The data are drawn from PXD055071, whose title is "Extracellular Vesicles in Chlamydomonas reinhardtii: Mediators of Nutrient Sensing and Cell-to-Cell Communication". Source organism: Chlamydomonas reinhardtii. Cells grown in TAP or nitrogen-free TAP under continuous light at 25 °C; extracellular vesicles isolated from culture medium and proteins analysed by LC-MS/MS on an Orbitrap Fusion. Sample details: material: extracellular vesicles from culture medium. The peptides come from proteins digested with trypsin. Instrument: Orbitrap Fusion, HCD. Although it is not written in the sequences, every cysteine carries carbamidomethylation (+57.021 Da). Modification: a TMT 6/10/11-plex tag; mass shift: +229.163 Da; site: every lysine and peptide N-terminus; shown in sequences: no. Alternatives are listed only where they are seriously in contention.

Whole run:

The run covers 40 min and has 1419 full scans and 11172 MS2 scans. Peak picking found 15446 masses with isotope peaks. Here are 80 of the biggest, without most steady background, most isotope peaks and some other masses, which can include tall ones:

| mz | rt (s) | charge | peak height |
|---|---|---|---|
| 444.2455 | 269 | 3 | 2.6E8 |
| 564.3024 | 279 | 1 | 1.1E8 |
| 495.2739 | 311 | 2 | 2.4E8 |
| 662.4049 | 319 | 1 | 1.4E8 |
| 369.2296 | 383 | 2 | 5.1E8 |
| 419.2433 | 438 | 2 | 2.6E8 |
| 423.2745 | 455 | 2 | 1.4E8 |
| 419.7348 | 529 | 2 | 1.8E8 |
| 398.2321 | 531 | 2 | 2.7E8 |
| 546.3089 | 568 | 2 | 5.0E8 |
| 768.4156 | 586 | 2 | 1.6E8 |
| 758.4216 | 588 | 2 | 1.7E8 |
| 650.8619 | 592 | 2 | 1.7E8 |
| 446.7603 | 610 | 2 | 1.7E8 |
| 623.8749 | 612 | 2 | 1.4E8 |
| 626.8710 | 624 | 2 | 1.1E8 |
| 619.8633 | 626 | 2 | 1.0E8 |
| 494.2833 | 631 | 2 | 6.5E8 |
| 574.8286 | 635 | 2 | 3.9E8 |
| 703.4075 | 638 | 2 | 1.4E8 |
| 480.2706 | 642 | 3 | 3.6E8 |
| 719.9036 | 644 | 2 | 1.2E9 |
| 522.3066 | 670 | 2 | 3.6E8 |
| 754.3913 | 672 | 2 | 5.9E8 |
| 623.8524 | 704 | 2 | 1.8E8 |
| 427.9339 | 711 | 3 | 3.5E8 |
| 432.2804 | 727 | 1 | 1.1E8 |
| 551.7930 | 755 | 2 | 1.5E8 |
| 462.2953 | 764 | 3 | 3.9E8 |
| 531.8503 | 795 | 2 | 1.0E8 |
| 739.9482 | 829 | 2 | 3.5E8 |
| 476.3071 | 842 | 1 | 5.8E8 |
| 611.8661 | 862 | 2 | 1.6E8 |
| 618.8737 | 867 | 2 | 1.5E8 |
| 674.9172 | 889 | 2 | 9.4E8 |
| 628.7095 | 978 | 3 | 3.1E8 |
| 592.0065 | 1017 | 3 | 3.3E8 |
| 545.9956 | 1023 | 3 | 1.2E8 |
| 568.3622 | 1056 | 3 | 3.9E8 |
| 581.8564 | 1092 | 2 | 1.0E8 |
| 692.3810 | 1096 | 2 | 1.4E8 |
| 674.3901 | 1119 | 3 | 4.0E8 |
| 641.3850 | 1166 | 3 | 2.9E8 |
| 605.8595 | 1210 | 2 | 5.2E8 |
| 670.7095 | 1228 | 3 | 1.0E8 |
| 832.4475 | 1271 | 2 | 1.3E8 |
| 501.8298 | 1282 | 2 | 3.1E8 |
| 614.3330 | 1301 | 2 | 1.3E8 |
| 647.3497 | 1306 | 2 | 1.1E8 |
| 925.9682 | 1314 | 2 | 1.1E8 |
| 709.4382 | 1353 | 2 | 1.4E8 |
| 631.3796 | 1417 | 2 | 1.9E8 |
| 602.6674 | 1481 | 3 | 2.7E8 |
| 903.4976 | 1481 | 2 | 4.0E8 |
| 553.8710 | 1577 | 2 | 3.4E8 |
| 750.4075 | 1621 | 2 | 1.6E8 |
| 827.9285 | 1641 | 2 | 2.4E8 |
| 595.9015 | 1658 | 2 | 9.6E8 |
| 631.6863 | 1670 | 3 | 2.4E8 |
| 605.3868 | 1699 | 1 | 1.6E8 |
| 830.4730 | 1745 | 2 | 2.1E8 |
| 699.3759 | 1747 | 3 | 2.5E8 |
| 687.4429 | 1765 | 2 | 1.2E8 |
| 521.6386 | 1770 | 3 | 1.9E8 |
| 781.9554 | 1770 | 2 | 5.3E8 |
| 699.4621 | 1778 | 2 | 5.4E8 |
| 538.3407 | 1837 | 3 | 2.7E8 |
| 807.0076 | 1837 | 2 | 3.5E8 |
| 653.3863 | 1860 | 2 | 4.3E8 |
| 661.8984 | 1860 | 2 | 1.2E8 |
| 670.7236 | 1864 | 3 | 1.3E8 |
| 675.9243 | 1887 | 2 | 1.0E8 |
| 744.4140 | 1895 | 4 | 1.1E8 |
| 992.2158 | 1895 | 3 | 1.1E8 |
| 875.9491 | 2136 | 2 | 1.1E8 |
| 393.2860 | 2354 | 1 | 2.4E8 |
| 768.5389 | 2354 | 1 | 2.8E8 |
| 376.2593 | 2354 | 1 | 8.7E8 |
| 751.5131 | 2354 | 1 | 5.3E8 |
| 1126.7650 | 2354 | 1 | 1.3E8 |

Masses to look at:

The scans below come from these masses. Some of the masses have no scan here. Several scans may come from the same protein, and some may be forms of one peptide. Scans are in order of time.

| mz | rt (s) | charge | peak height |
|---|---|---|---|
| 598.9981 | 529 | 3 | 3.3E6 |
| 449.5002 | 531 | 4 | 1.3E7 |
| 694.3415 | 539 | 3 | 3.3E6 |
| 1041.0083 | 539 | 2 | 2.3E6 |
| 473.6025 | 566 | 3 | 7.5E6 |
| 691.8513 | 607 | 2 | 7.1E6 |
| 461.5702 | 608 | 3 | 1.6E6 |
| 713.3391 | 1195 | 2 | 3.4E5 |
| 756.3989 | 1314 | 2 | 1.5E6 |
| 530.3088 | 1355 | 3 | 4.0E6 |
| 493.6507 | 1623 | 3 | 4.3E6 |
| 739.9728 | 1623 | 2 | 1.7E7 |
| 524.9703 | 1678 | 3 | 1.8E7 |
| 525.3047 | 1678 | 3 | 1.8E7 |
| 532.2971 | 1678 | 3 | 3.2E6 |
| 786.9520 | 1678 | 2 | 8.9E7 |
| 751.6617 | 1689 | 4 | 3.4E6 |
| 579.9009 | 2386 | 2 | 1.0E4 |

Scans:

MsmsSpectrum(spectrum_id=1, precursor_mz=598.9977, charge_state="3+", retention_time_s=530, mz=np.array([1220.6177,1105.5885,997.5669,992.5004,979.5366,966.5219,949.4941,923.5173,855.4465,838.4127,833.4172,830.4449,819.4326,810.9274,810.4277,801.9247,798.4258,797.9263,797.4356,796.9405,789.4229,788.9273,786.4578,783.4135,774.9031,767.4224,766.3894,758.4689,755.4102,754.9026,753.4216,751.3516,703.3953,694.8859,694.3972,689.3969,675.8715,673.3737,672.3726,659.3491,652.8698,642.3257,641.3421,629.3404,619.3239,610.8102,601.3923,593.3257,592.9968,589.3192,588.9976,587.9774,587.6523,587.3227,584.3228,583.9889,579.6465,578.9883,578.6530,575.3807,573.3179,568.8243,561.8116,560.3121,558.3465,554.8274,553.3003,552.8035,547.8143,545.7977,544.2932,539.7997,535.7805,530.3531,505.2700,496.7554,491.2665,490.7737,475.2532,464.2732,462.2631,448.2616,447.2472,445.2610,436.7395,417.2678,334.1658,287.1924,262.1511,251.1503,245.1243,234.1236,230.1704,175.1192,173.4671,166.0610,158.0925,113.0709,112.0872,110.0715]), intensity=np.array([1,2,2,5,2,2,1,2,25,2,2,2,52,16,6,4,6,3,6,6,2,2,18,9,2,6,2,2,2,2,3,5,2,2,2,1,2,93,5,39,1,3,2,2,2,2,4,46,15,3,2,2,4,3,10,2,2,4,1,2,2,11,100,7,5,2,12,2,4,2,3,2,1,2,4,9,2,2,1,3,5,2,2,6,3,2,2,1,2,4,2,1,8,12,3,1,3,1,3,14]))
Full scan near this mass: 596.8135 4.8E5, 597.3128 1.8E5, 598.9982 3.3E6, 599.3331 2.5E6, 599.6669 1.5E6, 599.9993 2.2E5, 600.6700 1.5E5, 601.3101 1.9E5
Assignments:
175.1192,y1
262.1511,y2
659.3491,y6
436.7395,y8++
505.2700,y9++
561.8116,y10++
619.3239,y11++
675.8715,y12++
754.9026,y14++
287.1924,b1
445.2610,b3
558.3465,b4
673.3737,b5
786.4578,b6
923.5173,b7
462.2631,b7++
490.7737,b8++
568.8243,b9++
652.8698,b11++
703.3953,b12++
767.4224,b13++
158.0925,y1-NH3
245.1243,y2-NH3
641.3421,y6-H2O
642.3257,y6-NH3
797.4356,y7-H2O
798.4258,y7-NH3
855.4465,y8-NH3
992.5004,y9-NH3
496.7554,y9-NH3++
1105.5885,y10-NH3
552.8035,y10-H2O++
553.3003,y10-NH3++
1220.6177,y11-NH3
610.8102,y11-NH3++
560.3121,b9-NH3++
694.8859,b12-NH3++
417.2678,a3
530.3531,a4
592.9968,precursor-H2O+++
593.3257,precursor-NH3+++
251.1503,internal LH
464.2732,internal LHGR
110.0715,imm(H)
112.0872,imm(R-NH3)
230.1704,cleaved tag
755.4102,y14++ isotope
Putative IDs: {"GGTIDLHGRPATQSR": "firm, 99%"}
Protein: Fibrocystin-L (CHLRE_07g340450v5, A0A2K3DKH4)

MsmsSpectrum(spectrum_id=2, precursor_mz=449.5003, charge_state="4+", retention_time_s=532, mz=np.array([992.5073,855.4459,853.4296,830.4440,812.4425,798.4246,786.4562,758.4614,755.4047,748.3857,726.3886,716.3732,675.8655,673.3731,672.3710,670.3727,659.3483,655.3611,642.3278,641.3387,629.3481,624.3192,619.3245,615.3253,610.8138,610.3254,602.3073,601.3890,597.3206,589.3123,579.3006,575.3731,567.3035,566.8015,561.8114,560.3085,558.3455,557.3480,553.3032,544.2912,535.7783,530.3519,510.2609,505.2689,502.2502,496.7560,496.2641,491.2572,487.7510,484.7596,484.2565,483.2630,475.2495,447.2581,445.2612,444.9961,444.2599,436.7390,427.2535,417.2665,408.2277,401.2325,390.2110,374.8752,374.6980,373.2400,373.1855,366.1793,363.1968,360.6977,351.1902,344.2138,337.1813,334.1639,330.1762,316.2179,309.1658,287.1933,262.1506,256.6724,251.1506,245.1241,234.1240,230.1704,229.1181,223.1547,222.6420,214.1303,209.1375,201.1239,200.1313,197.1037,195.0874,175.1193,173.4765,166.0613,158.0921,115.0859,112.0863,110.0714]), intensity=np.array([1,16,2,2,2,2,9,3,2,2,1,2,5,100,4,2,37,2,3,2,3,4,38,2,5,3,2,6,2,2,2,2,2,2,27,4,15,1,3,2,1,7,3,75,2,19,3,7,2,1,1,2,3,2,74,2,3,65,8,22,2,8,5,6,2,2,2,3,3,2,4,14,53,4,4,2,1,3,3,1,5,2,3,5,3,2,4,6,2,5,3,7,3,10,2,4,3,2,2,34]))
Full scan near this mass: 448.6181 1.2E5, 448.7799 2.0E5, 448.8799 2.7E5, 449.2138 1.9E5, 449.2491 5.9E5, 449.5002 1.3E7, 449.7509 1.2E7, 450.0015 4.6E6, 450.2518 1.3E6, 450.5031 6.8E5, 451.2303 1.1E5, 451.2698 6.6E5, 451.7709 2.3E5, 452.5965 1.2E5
Same neutral mass as scan 1, in a different charge state and at about the same time. Recurring here: that scan's y1, y2, y6, y8++, y9++, y10++, y11++ and y12++.
Assignments:
175.1193,y1
262.1506,y2
390.2110,y3
491.2572,y4
659.3483,y6
330.1762,y6++
408.2277,y7++
436.7390,y8++
505.2689,y9++
337.1813,y9+++
561.8114,y10++
374.8752,y10+++
619.3245,y11++
675.8655,y12++
726.3886,y13++
287.1933,b1
344.2138,b2
445.2612,b3
558.3455,b4
673.3731,b5
786.4562,b6
158.0921,y1-NH3
245.1241,y2-NH3
373.1855,y3-NH3
641.3387,y6-H2O
642.3278,y6-NH3
798.4246,y7-NH3
855.4459,y8-NH3
992.5073,y9-NH3
496.2641,y9-H2O++
496.7560,y9-NH3++
553.3032,y10-NH3++
610.8138,y11-NH3++
427.2535,b3-H2O
655.3611,b5-H2O
560.3085,b9-NH3++
316.2179,a2
417.2665,a3
530.3519,a4
758.4614,a6
444.9961,precursor-H2O++++
195.0874,internal HG
201.1239,internal ID-CO
214.1303,internal GR
223.1547,internal LH-CO
229.1181,internal ID
251.1506,internal LH
351.1902,internal HGR
366.1793,internal DLH
110.0714,imm(H)
112.0863,imm(R-NH3)
230.1704,cleaved tag
Putative IDs: {"GGTIDLHGRPATQSR": "firm, 99%"}
Protein: Fibrocystin-L (CHLRE_07g340450v5, A0A2K3DKH4)

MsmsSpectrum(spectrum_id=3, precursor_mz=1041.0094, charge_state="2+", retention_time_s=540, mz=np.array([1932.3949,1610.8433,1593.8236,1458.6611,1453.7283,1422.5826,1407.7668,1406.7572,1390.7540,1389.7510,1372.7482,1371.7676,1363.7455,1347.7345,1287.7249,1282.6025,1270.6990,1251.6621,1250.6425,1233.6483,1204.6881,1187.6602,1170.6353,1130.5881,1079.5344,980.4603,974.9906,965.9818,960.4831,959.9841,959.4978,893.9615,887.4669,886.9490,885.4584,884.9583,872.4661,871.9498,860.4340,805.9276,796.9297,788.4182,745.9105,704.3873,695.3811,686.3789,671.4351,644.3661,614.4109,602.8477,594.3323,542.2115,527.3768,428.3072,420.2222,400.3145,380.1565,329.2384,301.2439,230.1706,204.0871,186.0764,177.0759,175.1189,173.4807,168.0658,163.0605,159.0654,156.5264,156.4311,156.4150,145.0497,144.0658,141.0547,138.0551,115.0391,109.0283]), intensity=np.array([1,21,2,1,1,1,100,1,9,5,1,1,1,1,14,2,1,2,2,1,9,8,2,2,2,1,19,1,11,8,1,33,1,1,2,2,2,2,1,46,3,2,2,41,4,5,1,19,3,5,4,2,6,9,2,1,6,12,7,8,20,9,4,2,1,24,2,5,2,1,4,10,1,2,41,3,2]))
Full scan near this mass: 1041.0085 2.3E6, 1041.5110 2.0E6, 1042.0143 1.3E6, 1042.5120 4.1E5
Assignments:
175.1189,y1
420.2222,y4
329.2384,b1
428.3072,b2
527.3768,b3
614.4109,b4
671.4351,b5
301.2439,a1
400.3145,a2
138.0551,ox HexNAc fragment
144.0658,ox HexNAc fragment
168.0658,ox HexNAc-2H2O
186.0764,ox HexNAc-H2O
204.0871,ox HexNAc
602.8477,Y0++
704.3873,Y1++
805.9276,Y2++
886.9490,Y3++
1204.6881,Y0
1407.7668,Y1
1610.8433,Y2
230.1706,cleaved tag
Putative IDs: {"VVVSGNSTGR with an N-glycan of about 876 Da, composition not settled": "good, 90%"}
Protein: Fibrocystin-L (CHLRE_07g340450v5, A0A2K3DKH4)

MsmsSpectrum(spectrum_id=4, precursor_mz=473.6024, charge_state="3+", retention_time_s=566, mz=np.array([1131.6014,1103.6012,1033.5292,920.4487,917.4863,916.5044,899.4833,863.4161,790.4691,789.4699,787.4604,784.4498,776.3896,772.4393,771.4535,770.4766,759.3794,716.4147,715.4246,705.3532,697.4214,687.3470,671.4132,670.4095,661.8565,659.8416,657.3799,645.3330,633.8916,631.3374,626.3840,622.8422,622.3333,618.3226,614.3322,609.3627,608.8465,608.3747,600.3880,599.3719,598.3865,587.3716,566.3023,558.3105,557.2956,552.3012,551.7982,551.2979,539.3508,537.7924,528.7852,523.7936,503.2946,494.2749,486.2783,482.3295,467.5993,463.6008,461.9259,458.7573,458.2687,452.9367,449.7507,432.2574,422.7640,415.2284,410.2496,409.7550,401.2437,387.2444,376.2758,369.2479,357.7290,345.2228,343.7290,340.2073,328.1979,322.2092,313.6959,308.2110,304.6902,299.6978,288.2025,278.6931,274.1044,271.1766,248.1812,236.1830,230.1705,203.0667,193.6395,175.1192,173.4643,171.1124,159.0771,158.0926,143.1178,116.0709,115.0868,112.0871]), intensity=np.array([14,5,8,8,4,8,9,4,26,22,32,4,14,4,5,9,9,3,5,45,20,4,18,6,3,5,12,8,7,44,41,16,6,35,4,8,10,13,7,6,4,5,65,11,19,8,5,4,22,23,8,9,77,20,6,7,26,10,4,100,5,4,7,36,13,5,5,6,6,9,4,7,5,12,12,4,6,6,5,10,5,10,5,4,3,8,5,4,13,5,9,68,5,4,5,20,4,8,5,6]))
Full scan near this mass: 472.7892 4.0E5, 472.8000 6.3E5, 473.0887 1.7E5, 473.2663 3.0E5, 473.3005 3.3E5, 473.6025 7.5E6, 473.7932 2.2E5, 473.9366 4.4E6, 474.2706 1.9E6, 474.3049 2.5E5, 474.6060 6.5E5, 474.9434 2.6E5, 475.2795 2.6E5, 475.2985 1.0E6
Assignments:
175.1192,y1
288.2025,y2
345.2228,y3
432.2574,y4
503.2946,y5
618.3226,y6
705.3532,y7
776.3896,y8
863.4161,y9
920.4487,y10
1033.5292,y11
193.6395,b1++
278.6931,b3++
322.2092,b4++
357.7290,b5++
401.2437,b6++
916.5044,b7
458.7573,b7++
494.2749,b8++
537.7924,b9++
1131.6014,b10
566.3023,b10++
622.8422,b11++
158.0926,y1-NH3
271.1766,y2-NH3
328.1979,y3-NH3
415.2284,y4-NH3
687.3470,y7-H2O
482.3295,b2-NH3
539.3508,b3-NH3
626.3840,b4-NH3
313.6959,b4-NH3++
697.4214,b5-NH3
784.4498,b6-NH3
899.4833,b7-NH3
449.7507,b7-H2O++
528.7852,b9-H2O++
557.2956,b10-H2O++
614.3322,b11-NH3++
1103.6012,a10
467.5993,precursor-H2O+++
143.1178,internal LG-CO
159.0771,internal SA
171.1124,internal LG
203.0667,internal SD
274.1044,internal ASD
112.0871,imm(R-NH3)
230.1705,cleaved tag
Putative IDs: {"RLGSASDASGLR": "firm, 99%"}
Protein: Fibrocystin-L (CHLRE_07g340450v5, A0A2K3DKH4)

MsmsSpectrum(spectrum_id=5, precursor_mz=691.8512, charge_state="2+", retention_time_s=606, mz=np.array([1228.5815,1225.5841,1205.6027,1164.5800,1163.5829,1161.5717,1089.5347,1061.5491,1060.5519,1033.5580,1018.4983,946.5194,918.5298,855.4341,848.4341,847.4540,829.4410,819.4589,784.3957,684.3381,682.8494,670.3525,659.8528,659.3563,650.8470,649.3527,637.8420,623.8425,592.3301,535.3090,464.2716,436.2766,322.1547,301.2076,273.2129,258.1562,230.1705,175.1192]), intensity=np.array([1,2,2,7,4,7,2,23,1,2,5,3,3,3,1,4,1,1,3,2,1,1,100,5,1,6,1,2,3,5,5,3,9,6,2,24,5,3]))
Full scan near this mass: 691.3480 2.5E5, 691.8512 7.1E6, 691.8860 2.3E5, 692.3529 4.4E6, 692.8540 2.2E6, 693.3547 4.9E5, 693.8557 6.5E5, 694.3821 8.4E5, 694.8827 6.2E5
Assignments:
175.1192,y1
322.1547,y2
301.2076,b1
464.2716,b2
535.3090,b3
592.3301,b4
649.3527,b5
847.4540,b7
946.5194,b8
1061.5491,b9
258.1562,y2-CH4SO
670.3525,y6-CH4SO
784.3957,y8-CH4SO
855.4341,y9-CH4SO
1018.4983,y10-CH4SO
829.4410,b7-H2O
273.2129,a1
436.2766,a2
819.4589,a7
918.5298,a8
1033.5580,a9
659.8528,precursor-CH4SO++
682.8494,precursor-H2O++
230.1705,cleaved tag
Putative IDs: {"AYAGGPTVDM[Oxidation]R": "firm, 99%"}
Protein: Fibrocystin-L (CHLRE_07g340450v5, A0A2K3DKH4)

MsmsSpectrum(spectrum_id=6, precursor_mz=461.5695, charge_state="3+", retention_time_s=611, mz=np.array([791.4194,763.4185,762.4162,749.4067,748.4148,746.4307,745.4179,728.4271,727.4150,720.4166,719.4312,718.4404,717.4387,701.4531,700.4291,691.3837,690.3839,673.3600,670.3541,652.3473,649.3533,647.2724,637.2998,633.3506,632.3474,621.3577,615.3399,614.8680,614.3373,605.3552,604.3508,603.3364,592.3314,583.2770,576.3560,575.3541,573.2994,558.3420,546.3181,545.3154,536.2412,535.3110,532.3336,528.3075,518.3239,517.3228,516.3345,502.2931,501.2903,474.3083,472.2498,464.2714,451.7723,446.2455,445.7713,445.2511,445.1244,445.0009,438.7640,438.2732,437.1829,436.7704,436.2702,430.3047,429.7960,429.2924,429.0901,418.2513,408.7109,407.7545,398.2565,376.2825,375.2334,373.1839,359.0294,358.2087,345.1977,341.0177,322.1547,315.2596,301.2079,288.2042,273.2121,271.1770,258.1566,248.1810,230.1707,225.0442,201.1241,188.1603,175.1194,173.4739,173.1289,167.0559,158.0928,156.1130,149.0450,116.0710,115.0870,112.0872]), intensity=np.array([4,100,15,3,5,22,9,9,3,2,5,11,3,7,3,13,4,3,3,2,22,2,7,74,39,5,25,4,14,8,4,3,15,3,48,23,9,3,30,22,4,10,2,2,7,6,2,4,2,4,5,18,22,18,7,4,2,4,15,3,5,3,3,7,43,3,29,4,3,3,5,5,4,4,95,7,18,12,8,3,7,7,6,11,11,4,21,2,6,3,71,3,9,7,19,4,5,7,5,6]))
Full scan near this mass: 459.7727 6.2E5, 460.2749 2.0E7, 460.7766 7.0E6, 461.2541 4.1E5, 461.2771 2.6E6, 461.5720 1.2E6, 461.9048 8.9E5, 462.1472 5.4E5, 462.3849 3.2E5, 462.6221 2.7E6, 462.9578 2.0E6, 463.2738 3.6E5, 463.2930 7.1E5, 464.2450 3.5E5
The same neutral mass as scan 5, at another charge and at about the same time. Recurring here: that scan's b1, b2, b3, b4, b5, y1 and y2.
Assignments:
175.1194,y1
322.1547,y2
437.1829,y3
637.2998,y5
301.2079,b1
464.2714,b2
535.3110,b3
592.3314,b4
649.3533,b5
158.0928,y1-NH3
258.1566,y2-CH4SO
373.1839,y3-CH4SO
472.2498,y4-CH4SO
573.2994,y5-CH4SO
670.3541,y6-CH4SO
273.2121,a1
621.3577,a5
112.0872,imm(R-NH3)
230.1707,cleaved tag
Putative IDs: {"AYAGGPTVDM[Oxidation]R": "firm, 99%"}
Protein: Fibrocystin-L (CHLRE_07g340450v5, A0A2K3DKH4)

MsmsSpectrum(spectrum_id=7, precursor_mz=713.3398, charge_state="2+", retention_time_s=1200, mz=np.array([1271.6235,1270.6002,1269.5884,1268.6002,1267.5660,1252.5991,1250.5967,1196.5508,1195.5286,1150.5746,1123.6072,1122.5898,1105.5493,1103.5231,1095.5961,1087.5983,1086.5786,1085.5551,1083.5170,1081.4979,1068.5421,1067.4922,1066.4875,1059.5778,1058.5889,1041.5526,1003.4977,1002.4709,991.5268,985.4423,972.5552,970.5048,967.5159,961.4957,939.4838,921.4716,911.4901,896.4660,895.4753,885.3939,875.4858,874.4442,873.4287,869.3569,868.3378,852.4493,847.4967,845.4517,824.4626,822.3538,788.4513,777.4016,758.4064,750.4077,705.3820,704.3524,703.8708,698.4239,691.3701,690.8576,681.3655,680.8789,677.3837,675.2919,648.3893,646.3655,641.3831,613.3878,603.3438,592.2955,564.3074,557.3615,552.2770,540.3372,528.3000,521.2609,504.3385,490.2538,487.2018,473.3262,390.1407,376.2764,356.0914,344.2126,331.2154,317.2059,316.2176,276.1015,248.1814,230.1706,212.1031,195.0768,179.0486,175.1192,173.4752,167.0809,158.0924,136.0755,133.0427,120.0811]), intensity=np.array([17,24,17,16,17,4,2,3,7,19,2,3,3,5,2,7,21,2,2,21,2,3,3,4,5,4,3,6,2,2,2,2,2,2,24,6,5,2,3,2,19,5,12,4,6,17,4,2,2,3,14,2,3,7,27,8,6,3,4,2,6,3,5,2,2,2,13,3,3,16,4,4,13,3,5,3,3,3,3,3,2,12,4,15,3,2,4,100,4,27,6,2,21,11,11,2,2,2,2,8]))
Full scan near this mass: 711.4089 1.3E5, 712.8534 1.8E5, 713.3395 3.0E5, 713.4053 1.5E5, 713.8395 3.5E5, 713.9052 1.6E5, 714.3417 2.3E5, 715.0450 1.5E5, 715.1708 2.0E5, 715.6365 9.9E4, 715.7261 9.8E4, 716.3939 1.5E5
Assignments:
179.0486,y1
276.1015,y2
390.1407,y3
487.2018,y4
317.2059,b1
521.2609,b3
592.2955,b4
705.3820,b5
852.4493,b6
939.4838,b7
1150.5746,b9
528.3000,b4-CH4SO
641.3831,b5-CH4SO
788.4513,b6-CH4SO
875.4858,b7-CH4SO
921.4716,b7-H2O
1086.5786,b9-CH4SO
677.3837,a5
911.4901,a7
1122.5898,a9
120.0811,imm(F)
133.0427,imm(C(cam))
230.1706,cleaved tag
Putative IDs: {"SM[Oxidation]GAIFSPNPC": "firm, 99%"}
Protein: Fibrocystin-L (CHLRE_07g340450v5, A0A2K3DKH4)

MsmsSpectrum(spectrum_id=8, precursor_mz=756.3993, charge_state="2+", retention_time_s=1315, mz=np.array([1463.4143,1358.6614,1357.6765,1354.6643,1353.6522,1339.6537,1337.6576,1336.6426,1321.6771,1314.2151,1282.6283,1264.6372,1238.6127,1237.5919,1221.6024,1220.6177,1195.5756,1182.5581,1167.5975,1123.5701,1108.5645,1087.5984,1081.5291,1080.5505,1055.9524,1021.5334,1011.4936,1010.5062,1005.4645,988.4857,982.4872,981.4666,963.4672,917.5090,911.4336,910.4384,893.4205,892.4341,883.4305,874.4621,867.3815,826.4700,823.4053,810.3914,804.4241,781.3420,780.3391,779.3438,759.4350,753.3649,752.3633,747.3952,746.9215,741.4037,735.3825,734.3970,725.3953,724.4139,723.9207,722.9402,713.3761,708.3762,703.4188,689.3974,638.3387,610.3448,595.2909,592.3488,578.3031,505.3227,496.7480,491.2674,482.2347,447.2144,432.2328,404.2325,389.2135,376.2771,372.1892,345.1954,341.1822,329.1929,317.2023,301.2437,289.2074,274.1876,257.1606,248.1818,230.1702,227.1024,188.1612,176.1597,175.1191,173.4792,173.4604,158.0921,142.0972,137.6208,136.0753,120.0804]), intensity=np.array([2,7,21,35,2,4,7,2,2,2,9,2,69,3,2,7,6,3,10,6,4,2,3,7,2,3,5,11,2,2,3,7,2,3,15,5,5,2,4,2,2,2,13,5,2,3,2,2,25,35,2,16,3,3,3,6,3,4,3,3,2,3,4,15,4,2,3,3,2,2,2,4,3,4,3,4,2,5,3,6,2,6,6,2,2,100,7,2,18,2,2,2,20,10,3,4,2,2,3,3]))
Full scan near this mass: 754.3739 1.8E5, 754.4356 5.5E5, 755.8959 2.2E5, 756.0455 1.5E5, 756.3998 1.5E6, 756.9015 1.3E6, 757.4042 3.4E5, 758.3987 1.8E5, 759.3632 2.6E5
Assignments:
175.1191,y1
274.1876,y2
389.2135,y3
759.4350,y7
874.4621,y8
1021.5334,y9
1108.5645,y10
317.2023,b1
404.2325,b2
491.2674,b3
638.3387,b4
753.3649,b5
810.3914,b6
911.4336,b7
1010.5062,b8
1123.5701,b9
1238.6127,b10
158.0921,y1-NH3
257.1606,y2-NH3
372.1892,y3-NH3
893.4205,b7-H2O
1220.6177,b10-H2O
289.2074,a1
610.3448,a4
883.4305,a7
747.3952,precursor-H2O++
120.0804,imm(F)
230.1702,cleaved tag
Putative IDs: {"SSSFDGTVLDVR": "firm, 99%"}
Protein: Fibrocystin-L (CHLRE_07g340450v5, A0A2K3DKH4)

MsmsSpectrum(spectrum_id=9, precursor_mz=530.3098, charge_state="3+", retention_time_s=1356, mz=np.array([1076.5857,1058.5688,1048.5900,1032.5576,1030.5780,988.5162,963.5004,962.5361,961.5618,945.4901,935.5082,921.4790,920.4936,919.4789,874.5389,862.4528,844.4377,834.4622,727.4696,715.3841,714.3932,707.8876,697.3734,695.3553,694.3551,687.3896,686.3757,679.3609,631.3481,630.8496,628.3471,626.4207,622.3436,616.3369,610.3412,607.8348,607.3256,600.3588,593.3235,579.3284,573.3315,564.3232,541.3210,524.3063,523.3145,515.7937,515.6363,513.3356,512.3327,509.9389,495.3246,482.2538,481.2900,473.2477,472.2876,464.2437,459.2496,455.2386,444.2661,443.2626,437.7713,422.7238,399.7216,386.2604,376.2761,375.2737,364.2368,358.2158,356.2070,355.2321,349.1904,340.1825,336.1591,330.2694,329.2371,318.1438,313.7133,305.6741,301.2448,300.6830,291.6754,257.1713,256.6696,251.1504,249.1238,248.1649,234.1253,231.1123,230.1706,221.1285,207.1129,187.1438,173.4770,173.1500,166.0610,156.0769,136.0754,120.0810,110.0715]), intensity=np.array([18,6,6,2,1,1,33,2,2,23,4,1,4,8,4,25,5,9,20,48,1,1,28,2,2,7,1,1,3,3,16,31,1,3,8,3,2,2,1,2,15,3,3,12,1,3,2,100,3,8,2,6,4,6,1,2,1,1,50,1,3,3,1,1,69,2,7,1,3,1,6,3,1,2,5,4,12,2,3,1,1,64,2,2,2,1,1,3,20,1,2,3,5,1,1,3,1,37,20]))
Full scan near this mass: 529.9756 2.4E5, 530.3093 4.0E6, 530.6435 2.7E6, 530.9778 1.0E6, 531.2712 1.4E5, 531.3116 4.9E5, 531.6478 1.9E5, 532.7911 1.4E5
Assignments:
376.2761,y1
513.3356,y2
257.1713,y2++
626.4207,y3
313.7133,y3++
727.4696,y4
364.2368,y4++
874.5389,y5
437.7713,y5++
961.5618,y6
481.2900,y6++
573.3315,y8++
630.8496,y9++
329.2371,b1
444.2661,b2
541.3210,b3
628.3471,b4
715.3841,b5
862.4528,b6
963.5004,b7
1076.5857,b8
607.3256,b9++
495.3246,y2-H2O
355.2321,y4-H2O++
472.2876,y6-H2O++
515.7937,y7-H2O++
564.3232,y8-H2O++
523.3145,b3-H2O
610.3412,b4-H2O
697.3734,b5-H2O
844.4377,b6-H2O
945.4901,b7-H2O
1058.5688,b8-H2O
301.2448,a1
600.3588,a4
687.3896,a5
834.4622,a6
935.5082,a7
1048.5900,a8
524.3063,precursor-H2O+++
221.1285,internal FT-CO
231.1123,internal FT-H2O
249.1238,internal FT
251.1504,internal LH
110.0715,imm(H)
120.0810,imm(F)
230.1706,cleaved tag
631.3481,y9++ isotope
Putative IDs: {"VDPSSFTLHK": "firm, 99%"}
Protein: Fibrocystin-L (CHLRE_07g340450v5, A0A2K3DKH4)

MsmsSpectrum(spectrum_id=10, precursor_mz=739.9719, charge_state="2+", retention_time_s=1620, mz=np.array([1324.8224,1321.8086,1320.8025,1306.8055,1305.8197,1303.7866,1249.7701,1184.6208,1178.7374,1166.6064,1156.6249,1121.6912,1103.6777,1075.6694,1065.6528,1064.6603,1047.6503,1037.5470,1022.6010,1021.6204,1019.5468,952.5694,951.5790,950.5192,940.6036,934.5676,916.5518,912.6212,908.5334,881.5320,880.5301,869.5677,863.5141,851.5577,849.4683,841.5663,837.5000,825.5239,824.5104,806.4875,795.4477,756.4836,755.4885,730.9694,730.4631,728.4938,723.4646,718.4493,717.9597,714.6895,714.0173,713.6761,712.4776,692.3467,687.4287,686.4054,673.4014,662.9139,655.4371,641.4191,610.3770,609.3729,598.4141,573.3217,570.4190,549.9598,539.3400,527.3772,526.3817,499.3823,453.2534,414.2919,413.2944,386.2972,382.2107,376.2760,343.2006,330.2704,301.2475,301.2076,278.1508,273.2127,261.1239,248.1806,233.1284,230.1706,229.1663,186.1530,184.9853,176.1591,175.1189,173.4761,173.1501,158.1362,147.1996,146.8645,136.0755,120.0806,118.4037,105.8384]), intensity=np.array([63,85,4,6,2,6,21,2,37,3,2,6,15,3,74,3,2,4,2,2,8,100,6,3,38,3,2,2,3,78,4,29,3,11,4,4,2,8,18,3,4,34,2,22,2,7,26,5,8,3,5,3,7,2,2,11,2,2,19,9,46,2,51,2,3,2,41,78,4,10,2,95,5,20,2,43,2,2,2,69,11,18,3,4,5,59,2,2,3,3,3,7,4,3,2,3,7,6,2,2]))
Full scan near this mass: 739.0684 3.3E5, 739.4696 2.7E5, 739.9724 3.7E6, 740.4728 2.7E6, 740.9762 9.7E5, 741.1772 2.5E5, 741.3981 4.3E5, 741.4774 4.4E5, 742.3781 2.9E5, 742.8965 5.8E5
Assignments:
376.2760,y1
539.3400,y2
610.3770,y3
723.4646,y4
824.5104,y5
881.5320,y6
952.5694,y7
1065.6528,y8
1178.7374,y9
301.2076,b1
414.2919,b2
527.3772,b3
598.4141,b4
655.4371,b5
756.4836,b6
869.5677,b7
940.6036,b8
1103.6777,b9
863.5141,y6-H2O
1047.6503,y8-H2O
851.5577,b7-H2O
273.2127,a1
386.2972,a2
499.3823,a3
570.4190,a4
728.4938,a6
1075.6694,a9
730.9694,precursor-H2O++
343.2006,internal IAGT
136.0755,imm(Y)
230.1706,cleaved tag
Putative IDs: {"AIIAGTLAYK": "firm, 99%"}
Protein: Fibrocystin-L (CHLRE_07g340450v5, A0A2K3DKH4)

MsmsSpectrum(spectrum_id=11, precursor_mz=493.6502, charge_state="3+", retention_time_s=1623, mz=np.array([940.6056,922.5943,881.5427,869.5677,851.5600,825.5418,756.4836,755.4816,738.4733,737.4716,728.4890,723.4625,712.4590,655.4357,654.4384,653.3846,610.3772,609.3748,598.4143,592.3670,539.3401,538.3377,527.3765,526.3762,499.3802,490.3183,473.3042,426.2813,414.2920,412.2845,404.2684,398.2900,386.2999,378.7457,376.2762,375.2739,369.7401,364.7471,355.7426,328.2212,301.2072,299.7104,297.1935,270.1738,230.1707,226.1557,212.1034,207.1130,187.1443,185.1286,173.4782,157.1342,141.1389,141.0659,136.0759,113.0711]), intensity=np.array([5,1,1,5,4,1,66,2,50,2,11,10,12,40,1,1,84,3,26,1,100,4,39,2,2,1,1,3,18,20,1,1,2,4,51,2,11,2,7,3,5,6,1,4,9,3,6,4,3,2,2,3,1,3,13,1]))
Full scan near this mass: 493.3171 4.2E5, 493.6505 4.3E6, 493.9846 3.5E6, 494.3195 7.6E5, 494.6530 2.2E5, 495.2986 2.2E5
The same neutral mass as scan 10, in a different charge state and at about the same time. Recurring here: scan 10's b5, b6, b7, b8, y1, y2, y3 and y4.
Assignments:
376.2762,y1
539.3401,y2
270.1738,y2++
610.3772,y3
723.4625,y4
301.2072,b1
414.2920,b2
527.3765,b3
598.4143,b4
655.4357,b5
756.4836,b6
869.5677,b7
940.6056,b8
592.3670,y3-H2O
738.4733,b6-H2O
851.5600,b7-H2O
922.5943,b8-H2O
386.2999,a2
499.3802,a3
728.4890,a6
157.1342,internal IA-CO
185.1286,internal IA
136.0759,imm(Y)
230.1707,cleaved tag
Putative IDs: {"AIIAGTLAYK": "firm, 99%"}
Protein: Fibrocystin-L (CHLRE_07g340450v5, A0A2K3DKH4)

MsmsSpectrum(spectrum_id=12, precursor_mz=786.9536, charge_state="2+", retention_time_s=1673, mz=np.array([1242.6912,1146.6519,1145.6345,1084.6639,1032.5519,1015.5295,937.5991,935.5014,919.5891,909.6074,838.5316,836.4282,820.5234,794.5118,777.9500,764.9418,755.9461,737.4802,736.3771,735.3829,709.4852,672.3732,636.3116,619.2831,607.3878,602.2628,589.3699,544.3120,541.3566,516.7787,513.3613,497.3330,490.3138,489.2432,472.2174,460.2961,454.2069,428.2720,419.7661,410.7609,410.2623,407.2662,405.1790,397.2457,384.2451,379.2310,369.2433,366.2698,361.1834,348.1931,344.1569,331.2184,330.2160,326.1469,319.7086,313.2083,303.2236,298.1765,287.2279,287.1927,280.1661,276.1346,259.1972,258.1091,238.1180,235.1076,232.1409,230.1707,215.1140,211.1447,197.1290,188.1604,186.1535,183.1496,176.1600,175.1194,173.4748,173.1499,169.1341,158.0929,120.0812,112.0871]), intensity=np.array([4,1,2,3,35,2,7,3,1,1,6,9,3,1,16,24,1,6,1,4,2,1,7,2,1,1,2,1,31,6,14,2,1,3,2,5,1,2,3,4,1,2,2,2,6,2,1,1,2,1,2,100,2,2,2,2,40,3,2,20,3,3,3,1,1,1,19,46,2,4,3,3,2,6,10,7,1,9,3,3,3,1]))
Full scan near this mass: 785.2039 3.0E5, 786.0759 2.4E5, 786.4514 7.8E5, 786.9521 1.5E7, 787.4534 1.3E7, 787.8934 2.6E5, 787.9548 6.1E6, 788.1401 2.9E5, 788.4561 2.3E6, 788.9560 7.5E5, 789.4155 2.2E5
Assignments:
175.1194,y1
232.1409,y2
361.1834,y3
489.2432,y4
636.3116,y5
735.3829,y6
836.4282,y7
935.5014,y8
1032.5519,y9
516.7787,y9++
1145.6345,y10
1242.6912,y11
331.2184,b1
428.2720,b2
541.3566,b3
737.4802,b5
838.5316,b6
937.5991,b7
1084.6639,b8
158.0929,y1-NH3
215.1140,y2-NH3
344.1569,y3-NH3
472.2174,y4-NH3
619.2831,y5-NH3
1015.5295,y9-NH3
410.2623,b2-H2O
820.5234,b6-H2O
919.5891,b7-H2O
303.2236,a1
513.3613,a3
709.4852,a5
777.9500,precursor-H2O++
169.1341,internal PV-CO
183.1496,internal PL-CO
197.1290,internal PV
211.1447,internal PL
258.1091,internal QE
276.1346,internal FQ
280.1661,internal PVT-H2O
298.1765,internal PVT
348.1931,internal TVF
397.2457,internal PVTV
405.1790,internal FQE
407.2662,internal PLPV
544.3120,internal PVTVF
607.3878,internal PLPVTV
672.3732,internal PVTVFQ
112.0871,imm(R-NH3)
120.0812,imm(F)
230.1707,cleaved tag
Putative IDs: {"TPLPVTVFQEGR": "firm, 99%"}
Protein: Fibrocystin-L (CHLRE_07g340450v5, A0A2K3DKH4)

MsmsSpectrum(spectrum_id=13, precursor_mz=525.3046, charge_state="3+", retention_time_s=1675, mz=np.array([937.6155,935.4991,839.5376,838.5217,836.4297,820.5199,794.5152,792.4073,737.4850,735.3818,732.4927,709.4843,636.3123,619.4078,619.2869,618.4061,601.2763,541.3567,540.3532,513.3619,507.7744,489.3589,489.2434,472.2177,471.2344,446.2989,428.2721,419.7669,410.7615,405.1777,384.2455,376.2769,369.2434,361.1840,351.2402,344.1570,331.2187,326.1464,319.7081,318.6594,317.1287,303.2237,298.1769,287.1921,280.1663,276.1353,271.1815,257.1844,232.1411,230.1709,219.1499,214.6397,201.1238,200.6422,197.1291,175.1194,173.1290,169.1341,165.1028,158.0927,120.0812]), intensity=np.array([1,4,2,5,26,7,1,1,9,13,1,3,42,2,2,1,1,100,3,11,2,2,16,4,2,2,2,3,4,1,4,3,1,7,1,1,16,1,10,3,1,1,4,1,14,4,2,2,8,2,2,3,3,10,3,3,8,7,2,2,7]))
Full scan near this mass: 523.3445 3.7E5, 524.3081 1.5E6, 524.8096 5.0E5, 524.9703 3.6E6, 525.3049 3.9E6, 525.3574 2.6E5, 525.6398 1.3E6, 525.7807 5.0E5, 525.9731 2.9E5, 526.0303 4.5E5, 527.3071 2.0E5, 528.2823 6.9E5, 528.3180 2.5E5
Assignments:
175.1194,y1
232.1411,y2
361.1840,y3
489.2434,y4
636.3123,y5
318.6594,y5++
735.3818,y6
836.4297,y7
935.4991,y8
331.2187,b1
428.2721,b2
541.3567,b3
737.4850,b5
838.5217,b6
158.0927,y1-NH3
344.1570,y3-NH3
471.2344,y4-H2O
472.2177,y4-NH3
619.2869,y5-NH3
507.7744,y9-H2O++
820.5199,b6-H2O
303.2237,a1
513.3619,a3
709.4843,a5
169.1341,internal PV-CO
173.1290,internal VT-CO
197.1291,internal PV
201.1238,internal VT
276.1353,internal FQ
280.1663,internal PVT-H2O
298.1769,internal PVT
405.1777,internal FQE
120.0812,imm(F)
230.1709,cleaved tag
Putative IDs: {"TPLPVTVFQEGR with an M+1 precursor": "firm, 99%"}
Protein: Fibrocystin-L (CHLRE_07g340450v5, A0A2K3DKH4)

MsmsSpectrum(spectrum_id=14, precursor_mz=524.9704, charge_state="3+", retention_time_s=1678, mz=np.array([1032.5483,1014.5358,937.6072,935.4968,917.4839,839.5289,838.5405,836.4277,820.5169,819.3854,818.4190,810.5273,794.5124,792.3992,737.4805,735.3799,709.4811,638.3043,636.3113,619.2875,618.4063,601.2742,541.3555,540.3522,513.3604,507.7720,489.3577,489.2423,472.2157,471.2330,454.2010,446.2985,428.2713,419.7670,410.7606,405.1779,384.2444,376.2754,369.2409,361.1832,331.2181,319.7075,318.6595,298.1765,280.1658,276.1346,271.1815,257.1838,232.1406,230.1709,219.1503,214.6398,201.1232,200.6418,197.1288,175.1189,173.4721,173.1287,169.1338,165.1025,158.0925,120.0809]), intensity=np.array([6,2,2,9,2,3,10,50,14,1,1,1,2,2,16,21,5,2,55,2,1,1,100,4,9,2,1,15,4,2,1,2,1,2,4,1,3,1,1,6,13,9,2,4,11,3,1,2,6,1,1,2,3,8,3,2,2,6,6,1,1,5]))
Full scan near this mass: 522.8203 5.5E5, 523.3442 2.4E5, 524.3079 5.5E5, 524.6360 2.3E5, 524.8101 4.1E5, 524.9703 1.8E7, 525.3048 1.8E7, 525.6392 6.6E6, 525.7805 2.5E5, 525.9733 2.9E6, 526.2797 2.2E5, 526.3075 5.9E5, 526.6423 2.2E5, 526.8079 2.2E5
Same neutral mass as scan 12, in a different charge state and at about the same time. Shared peaks include scan 12's y2, y3, y4, y5, y6, y7, y8 and y9.
Assignments:
175.1189,y1
232.1406,y2
361.1832,y3
489.2423,y4
636.3113,y5
318.6595,y5++
735.3799,y6
836.4277,y7
935.4968,y8
1032.5483,y9
331.2181,b1
428.2713,b2
541.3555,b3
737.4805,b5
158.0925,y1-NH3
471.2330,y4-H2O
472.2157,y4-NH3
619.2875,y5-NH3
818.4190,y7-H2O
917.4839,y8-H2O
1014.5358,y9-H2O
507.7720,y9-H2O++
820.5169,b6-H2O
513.3604,a3
709.4811,a5
169.1338,internal PV-CO
173.1287,internal VT-CO
197.1288,internal PV
201.1232,internal VT
276.1346,internal FQ
280.1658,internal PVT-H2O
298.1765,internal PVT
405.1779,internal FQE
120.0809,imm(F)
230.1709,cleaved tag
Putative IDs: {"TPLPVTVFQEGR": "firm, 99%"}
Protein: Fibrocystin-L (CHLRE_07g340450v5, A0A2K3DKH4)

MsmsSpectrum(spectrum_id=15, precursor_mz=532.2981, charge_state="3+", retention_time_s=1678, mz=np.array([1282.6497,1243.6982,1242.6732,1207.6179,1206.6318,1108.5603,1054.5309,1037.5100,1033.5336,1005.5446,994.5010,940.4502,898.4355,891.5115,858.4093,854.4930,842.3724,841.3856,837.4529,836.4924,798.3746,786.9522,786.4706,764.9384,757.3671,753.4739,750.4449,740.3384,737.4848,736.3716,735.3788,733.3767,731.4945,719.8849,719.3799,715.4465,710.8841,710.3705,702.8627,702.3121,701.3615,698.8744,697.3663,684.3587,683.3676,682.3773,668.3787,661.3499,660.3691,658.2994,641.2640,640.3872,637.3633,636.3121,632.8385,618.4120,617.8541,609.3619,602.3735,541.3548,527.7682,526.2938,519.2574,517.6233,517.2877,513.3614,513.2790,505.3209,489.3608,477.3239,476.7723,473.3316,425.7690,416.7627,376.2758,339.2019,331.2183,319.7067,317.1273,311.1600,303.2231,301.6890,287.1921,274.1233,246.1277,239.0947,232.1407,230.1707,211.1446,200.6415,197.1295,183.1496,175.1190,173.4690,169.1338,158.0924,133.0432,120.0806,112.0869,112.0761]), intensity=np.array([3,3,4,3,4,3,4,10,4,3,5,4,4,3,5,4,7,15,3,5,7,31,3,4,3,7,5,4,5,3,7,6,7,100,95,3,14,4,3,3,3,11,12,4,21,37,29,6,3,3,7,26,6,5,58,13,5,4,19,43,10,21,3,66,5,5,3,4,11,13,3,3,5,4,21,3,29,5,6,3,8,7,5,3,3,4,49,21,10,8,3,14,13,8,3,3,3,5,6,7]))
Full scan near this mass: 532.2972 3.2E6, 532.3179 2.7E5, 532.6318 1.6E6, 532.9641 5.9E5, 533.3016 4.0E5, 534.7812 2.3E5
Relative to scan 12, the neutral mass is about 21.98 Da heavier. Recurring here: scan 12's b1, b3, y1 and y2. Moved by the same mass, divided by the ion's charge: that scan's y5 to 658.2994, y6 to 757.3671, y7 to 858.4093, y9 to 1054.5309, y9++ to 527.7682.
Assignments:
175.1190,y1
232.1407,y2
658.2994,y5
757.3671,y6
858.4093,y7
1054.5309,y9
527.7682,y9++
632.8385,y11++
331.2183,b1
541.3548,b3
158.0924,y1-NH3
641.2640,y5-NH3
740.3384,y6-NH3
841.3856,y7-NH3
940.4502,y8-NH3
1037.5100,y9-NH3
519.2574,y9-NH3++
303.2231,a1
513.3614,a3
526.2938,precursor-H2O+++
112.0869,imm(R-NH3)
120.0806,imm(F)
230.1707,cleaved tag
Putative IDs: {"TPLPVTVFQEGR and a sodium ion in place of a proton (+21.982 Da), position not fixed by the fragments": "good, 90%"}
Protein: Fibrocystin-L (CHLRE_07g340450v5, A0A2K3DKH4)

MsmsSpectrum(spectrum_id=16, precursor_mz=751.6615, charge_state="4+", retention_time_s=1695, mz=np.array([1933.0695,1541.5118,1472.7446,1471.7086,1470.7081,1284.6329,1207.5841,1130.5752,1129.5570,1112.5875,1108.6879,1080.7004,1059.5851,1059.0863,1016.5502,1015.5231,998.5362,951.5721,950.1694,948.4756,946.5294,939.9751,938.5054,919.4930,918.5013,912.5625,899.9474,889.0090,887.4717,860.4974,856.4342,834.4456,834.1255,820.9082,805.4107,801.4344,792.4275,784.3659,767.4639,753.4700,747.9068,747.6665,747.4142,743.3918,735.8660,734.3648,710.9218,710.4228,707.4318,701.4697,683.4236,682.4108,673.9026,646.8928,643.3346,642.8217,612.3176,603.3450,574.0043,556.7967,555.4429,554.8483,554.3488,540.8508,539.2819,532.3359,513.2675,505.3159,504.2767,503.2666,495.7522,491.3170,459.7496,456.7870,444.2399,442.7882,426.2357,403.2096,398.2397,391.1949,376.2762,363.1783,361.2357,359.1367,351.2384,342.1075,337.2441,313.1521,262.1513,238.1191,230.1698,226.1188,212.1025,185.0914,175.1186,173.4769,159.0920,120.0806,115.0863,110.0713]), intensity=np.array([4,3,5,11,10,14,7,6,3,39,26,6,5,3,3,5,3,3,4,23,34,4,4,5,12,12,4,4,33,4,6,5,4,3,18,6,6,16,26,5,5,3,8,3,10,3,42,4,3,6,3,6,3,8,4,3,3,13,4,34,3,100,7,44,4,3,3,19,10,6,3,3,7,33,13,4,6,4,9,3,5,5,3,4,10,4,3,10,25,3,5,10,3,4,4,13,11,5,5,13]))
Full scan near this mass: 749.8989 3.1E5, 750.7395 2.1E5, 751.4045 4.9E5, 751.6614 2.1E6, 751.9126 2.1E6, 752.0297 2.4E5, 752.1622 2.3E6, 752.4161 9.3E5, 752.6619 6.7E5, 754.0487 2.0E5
Assignments:
175.1186,y1
262.1513,y2
391.1949,y3
504.2767,y4
603.3450,y5
887.4717,y7
444.2399,y7++
1015.5231,y8
1112.5875,y9
556.7967,y9++
1284.6329,y11
642.8217,y11++
1470.7081,y12
735.8660,y12++
820.9082,y14++
856.4342,y15++
899.9474,y16++
948.4756,y17++
701.4697,b2
351.2384,b2++
912.5625,b4
456.7870,b4++
505.3159,b5++
1108.6879,b6
554.8483,b6++
646.8928,b8++
682.4108,b9++
710.9218,b10++
767.4639,b11++
860.4974,b12++
889.0090,b13++
946.5294,b14++
1059.0863,b16++
834.1255,b19+++
939.9751,y17-NH3++
673.9026,b9-NH3++
1080.7004,a6
747.4142,precursor-NH3++++
185.0914,internal PS
212.1025,internal PN
226.1188,internal PQ
313.1521,internal PSAG
359.1367,internal WGD
363.1783,internal PQH
426.2357,internal PSAGI
612.3176,internal PSAGIW
110.0713,imm(H)
120.0806,imm(F)
159.0920,imm(W)
230.1698,cleaved tag
747.6665,precursor-NH3++++ isotope
1059.5851,b16++ isotope
1471.7086,y12 isotope
Putative IDs: {"NKPNPVPSAGIWGDPQHFVLESR": "firm, 99%"}
Protein: Fibrocystin-L (CHLRE_07g340450v5, A0A2K3DKH4)

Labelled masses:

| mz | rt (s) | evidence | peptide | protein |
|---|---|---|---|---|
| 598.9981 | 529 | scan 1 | GGTIDLHGRPATQSR | Fibrocystin-L (A0A2K3DKH4) |
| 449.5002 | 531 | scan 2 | GGTIDLHGRPATQSR | Fibrocystin-L (A0A2K3DKH4) |
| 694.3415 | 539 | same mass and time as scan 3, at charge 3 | VVVSGNSTGR with an N-glycan of about 876 Da, composition not settled | Fibrocystin-L (A0A2K3DKH4) |
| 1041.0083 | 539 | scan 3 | VVVSGNSTGR, glycosylated (about 876 Da of glycan, composition uncertain) | Fibrocystin-L (A0A2K3DKH4) |
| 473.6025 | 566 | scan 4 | RLGSASDASGLR | Fibrocystin-L (A0A2K3DKH4) |
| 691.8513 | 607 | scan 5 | AYAGGPTVDM[Oxidation]R | Fibrocystin-L (A0A2K3DKH4) |
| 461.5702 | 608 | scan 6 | AYAGGPTVDM[Oxidation]R | Fibrocystin-L (A0A2K3DKH4) |
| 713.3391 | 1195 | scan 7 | SM[Oxidation]GAIFSPNPC | Fibrocystin-L (A0A2K3DKH4) |
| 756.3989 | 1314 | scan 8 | SSSFDGTVLDVR | Fibrocystin-L (A0A2K3DKH4) |
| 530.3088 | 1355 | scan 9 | VDPSSFTLHK | Fibrocystin-L (A0A2K3DKH4) |
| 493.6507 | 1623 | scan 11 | AIIAGTLAYK | Fibrocystin-L (A0A2K3DKH4) |
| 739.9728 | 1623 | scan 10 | AIIAGTLAYK | Fibrocystin-L (A0A2K3DKH4) |
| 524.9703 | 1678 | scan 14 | TPLPVTVFQEGR | Fibrocystin-L (A0A2K3DKH4) |
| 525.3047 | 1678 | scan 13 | TPLPVTVFQEGR with an M+1 precursor | Fibrocystin-L (A0A2K3DKH4) |
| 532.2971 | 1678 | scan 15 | TPLPVTVFQEGR, carrying a sodium ion in place of a proton (+21.982 Da) at an undetermined site | Fibrocystin-L (A0A2K3DKH4) |
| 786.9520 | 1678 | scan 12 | TPLPVTVFQEGR | Fibrocystin-L (A0A2K3DKH4) |
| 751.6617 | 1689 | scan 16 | NKPNPVPSAGIWGDPQHFVLESR | Fibrocystin-L (A0A2K3DKH4) |
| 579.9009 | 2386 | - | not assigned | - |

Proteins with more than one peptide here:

- Scans 1, 2, 3, 4, 5, 6, 7, 8, 9, 10, 11, 12, 13, 14, 15 and 16: 10 peptides of Fibrocystin-L (CHLRE_07g340450v5, A0A2K3DKH4). These scans cover residues 824-835, 1910-1920, 2288-2299, 2614-2623, 3062-3071, 3297-3311, 3384-3394, 3426-3435 and 3915-3949 of its 4952 residues.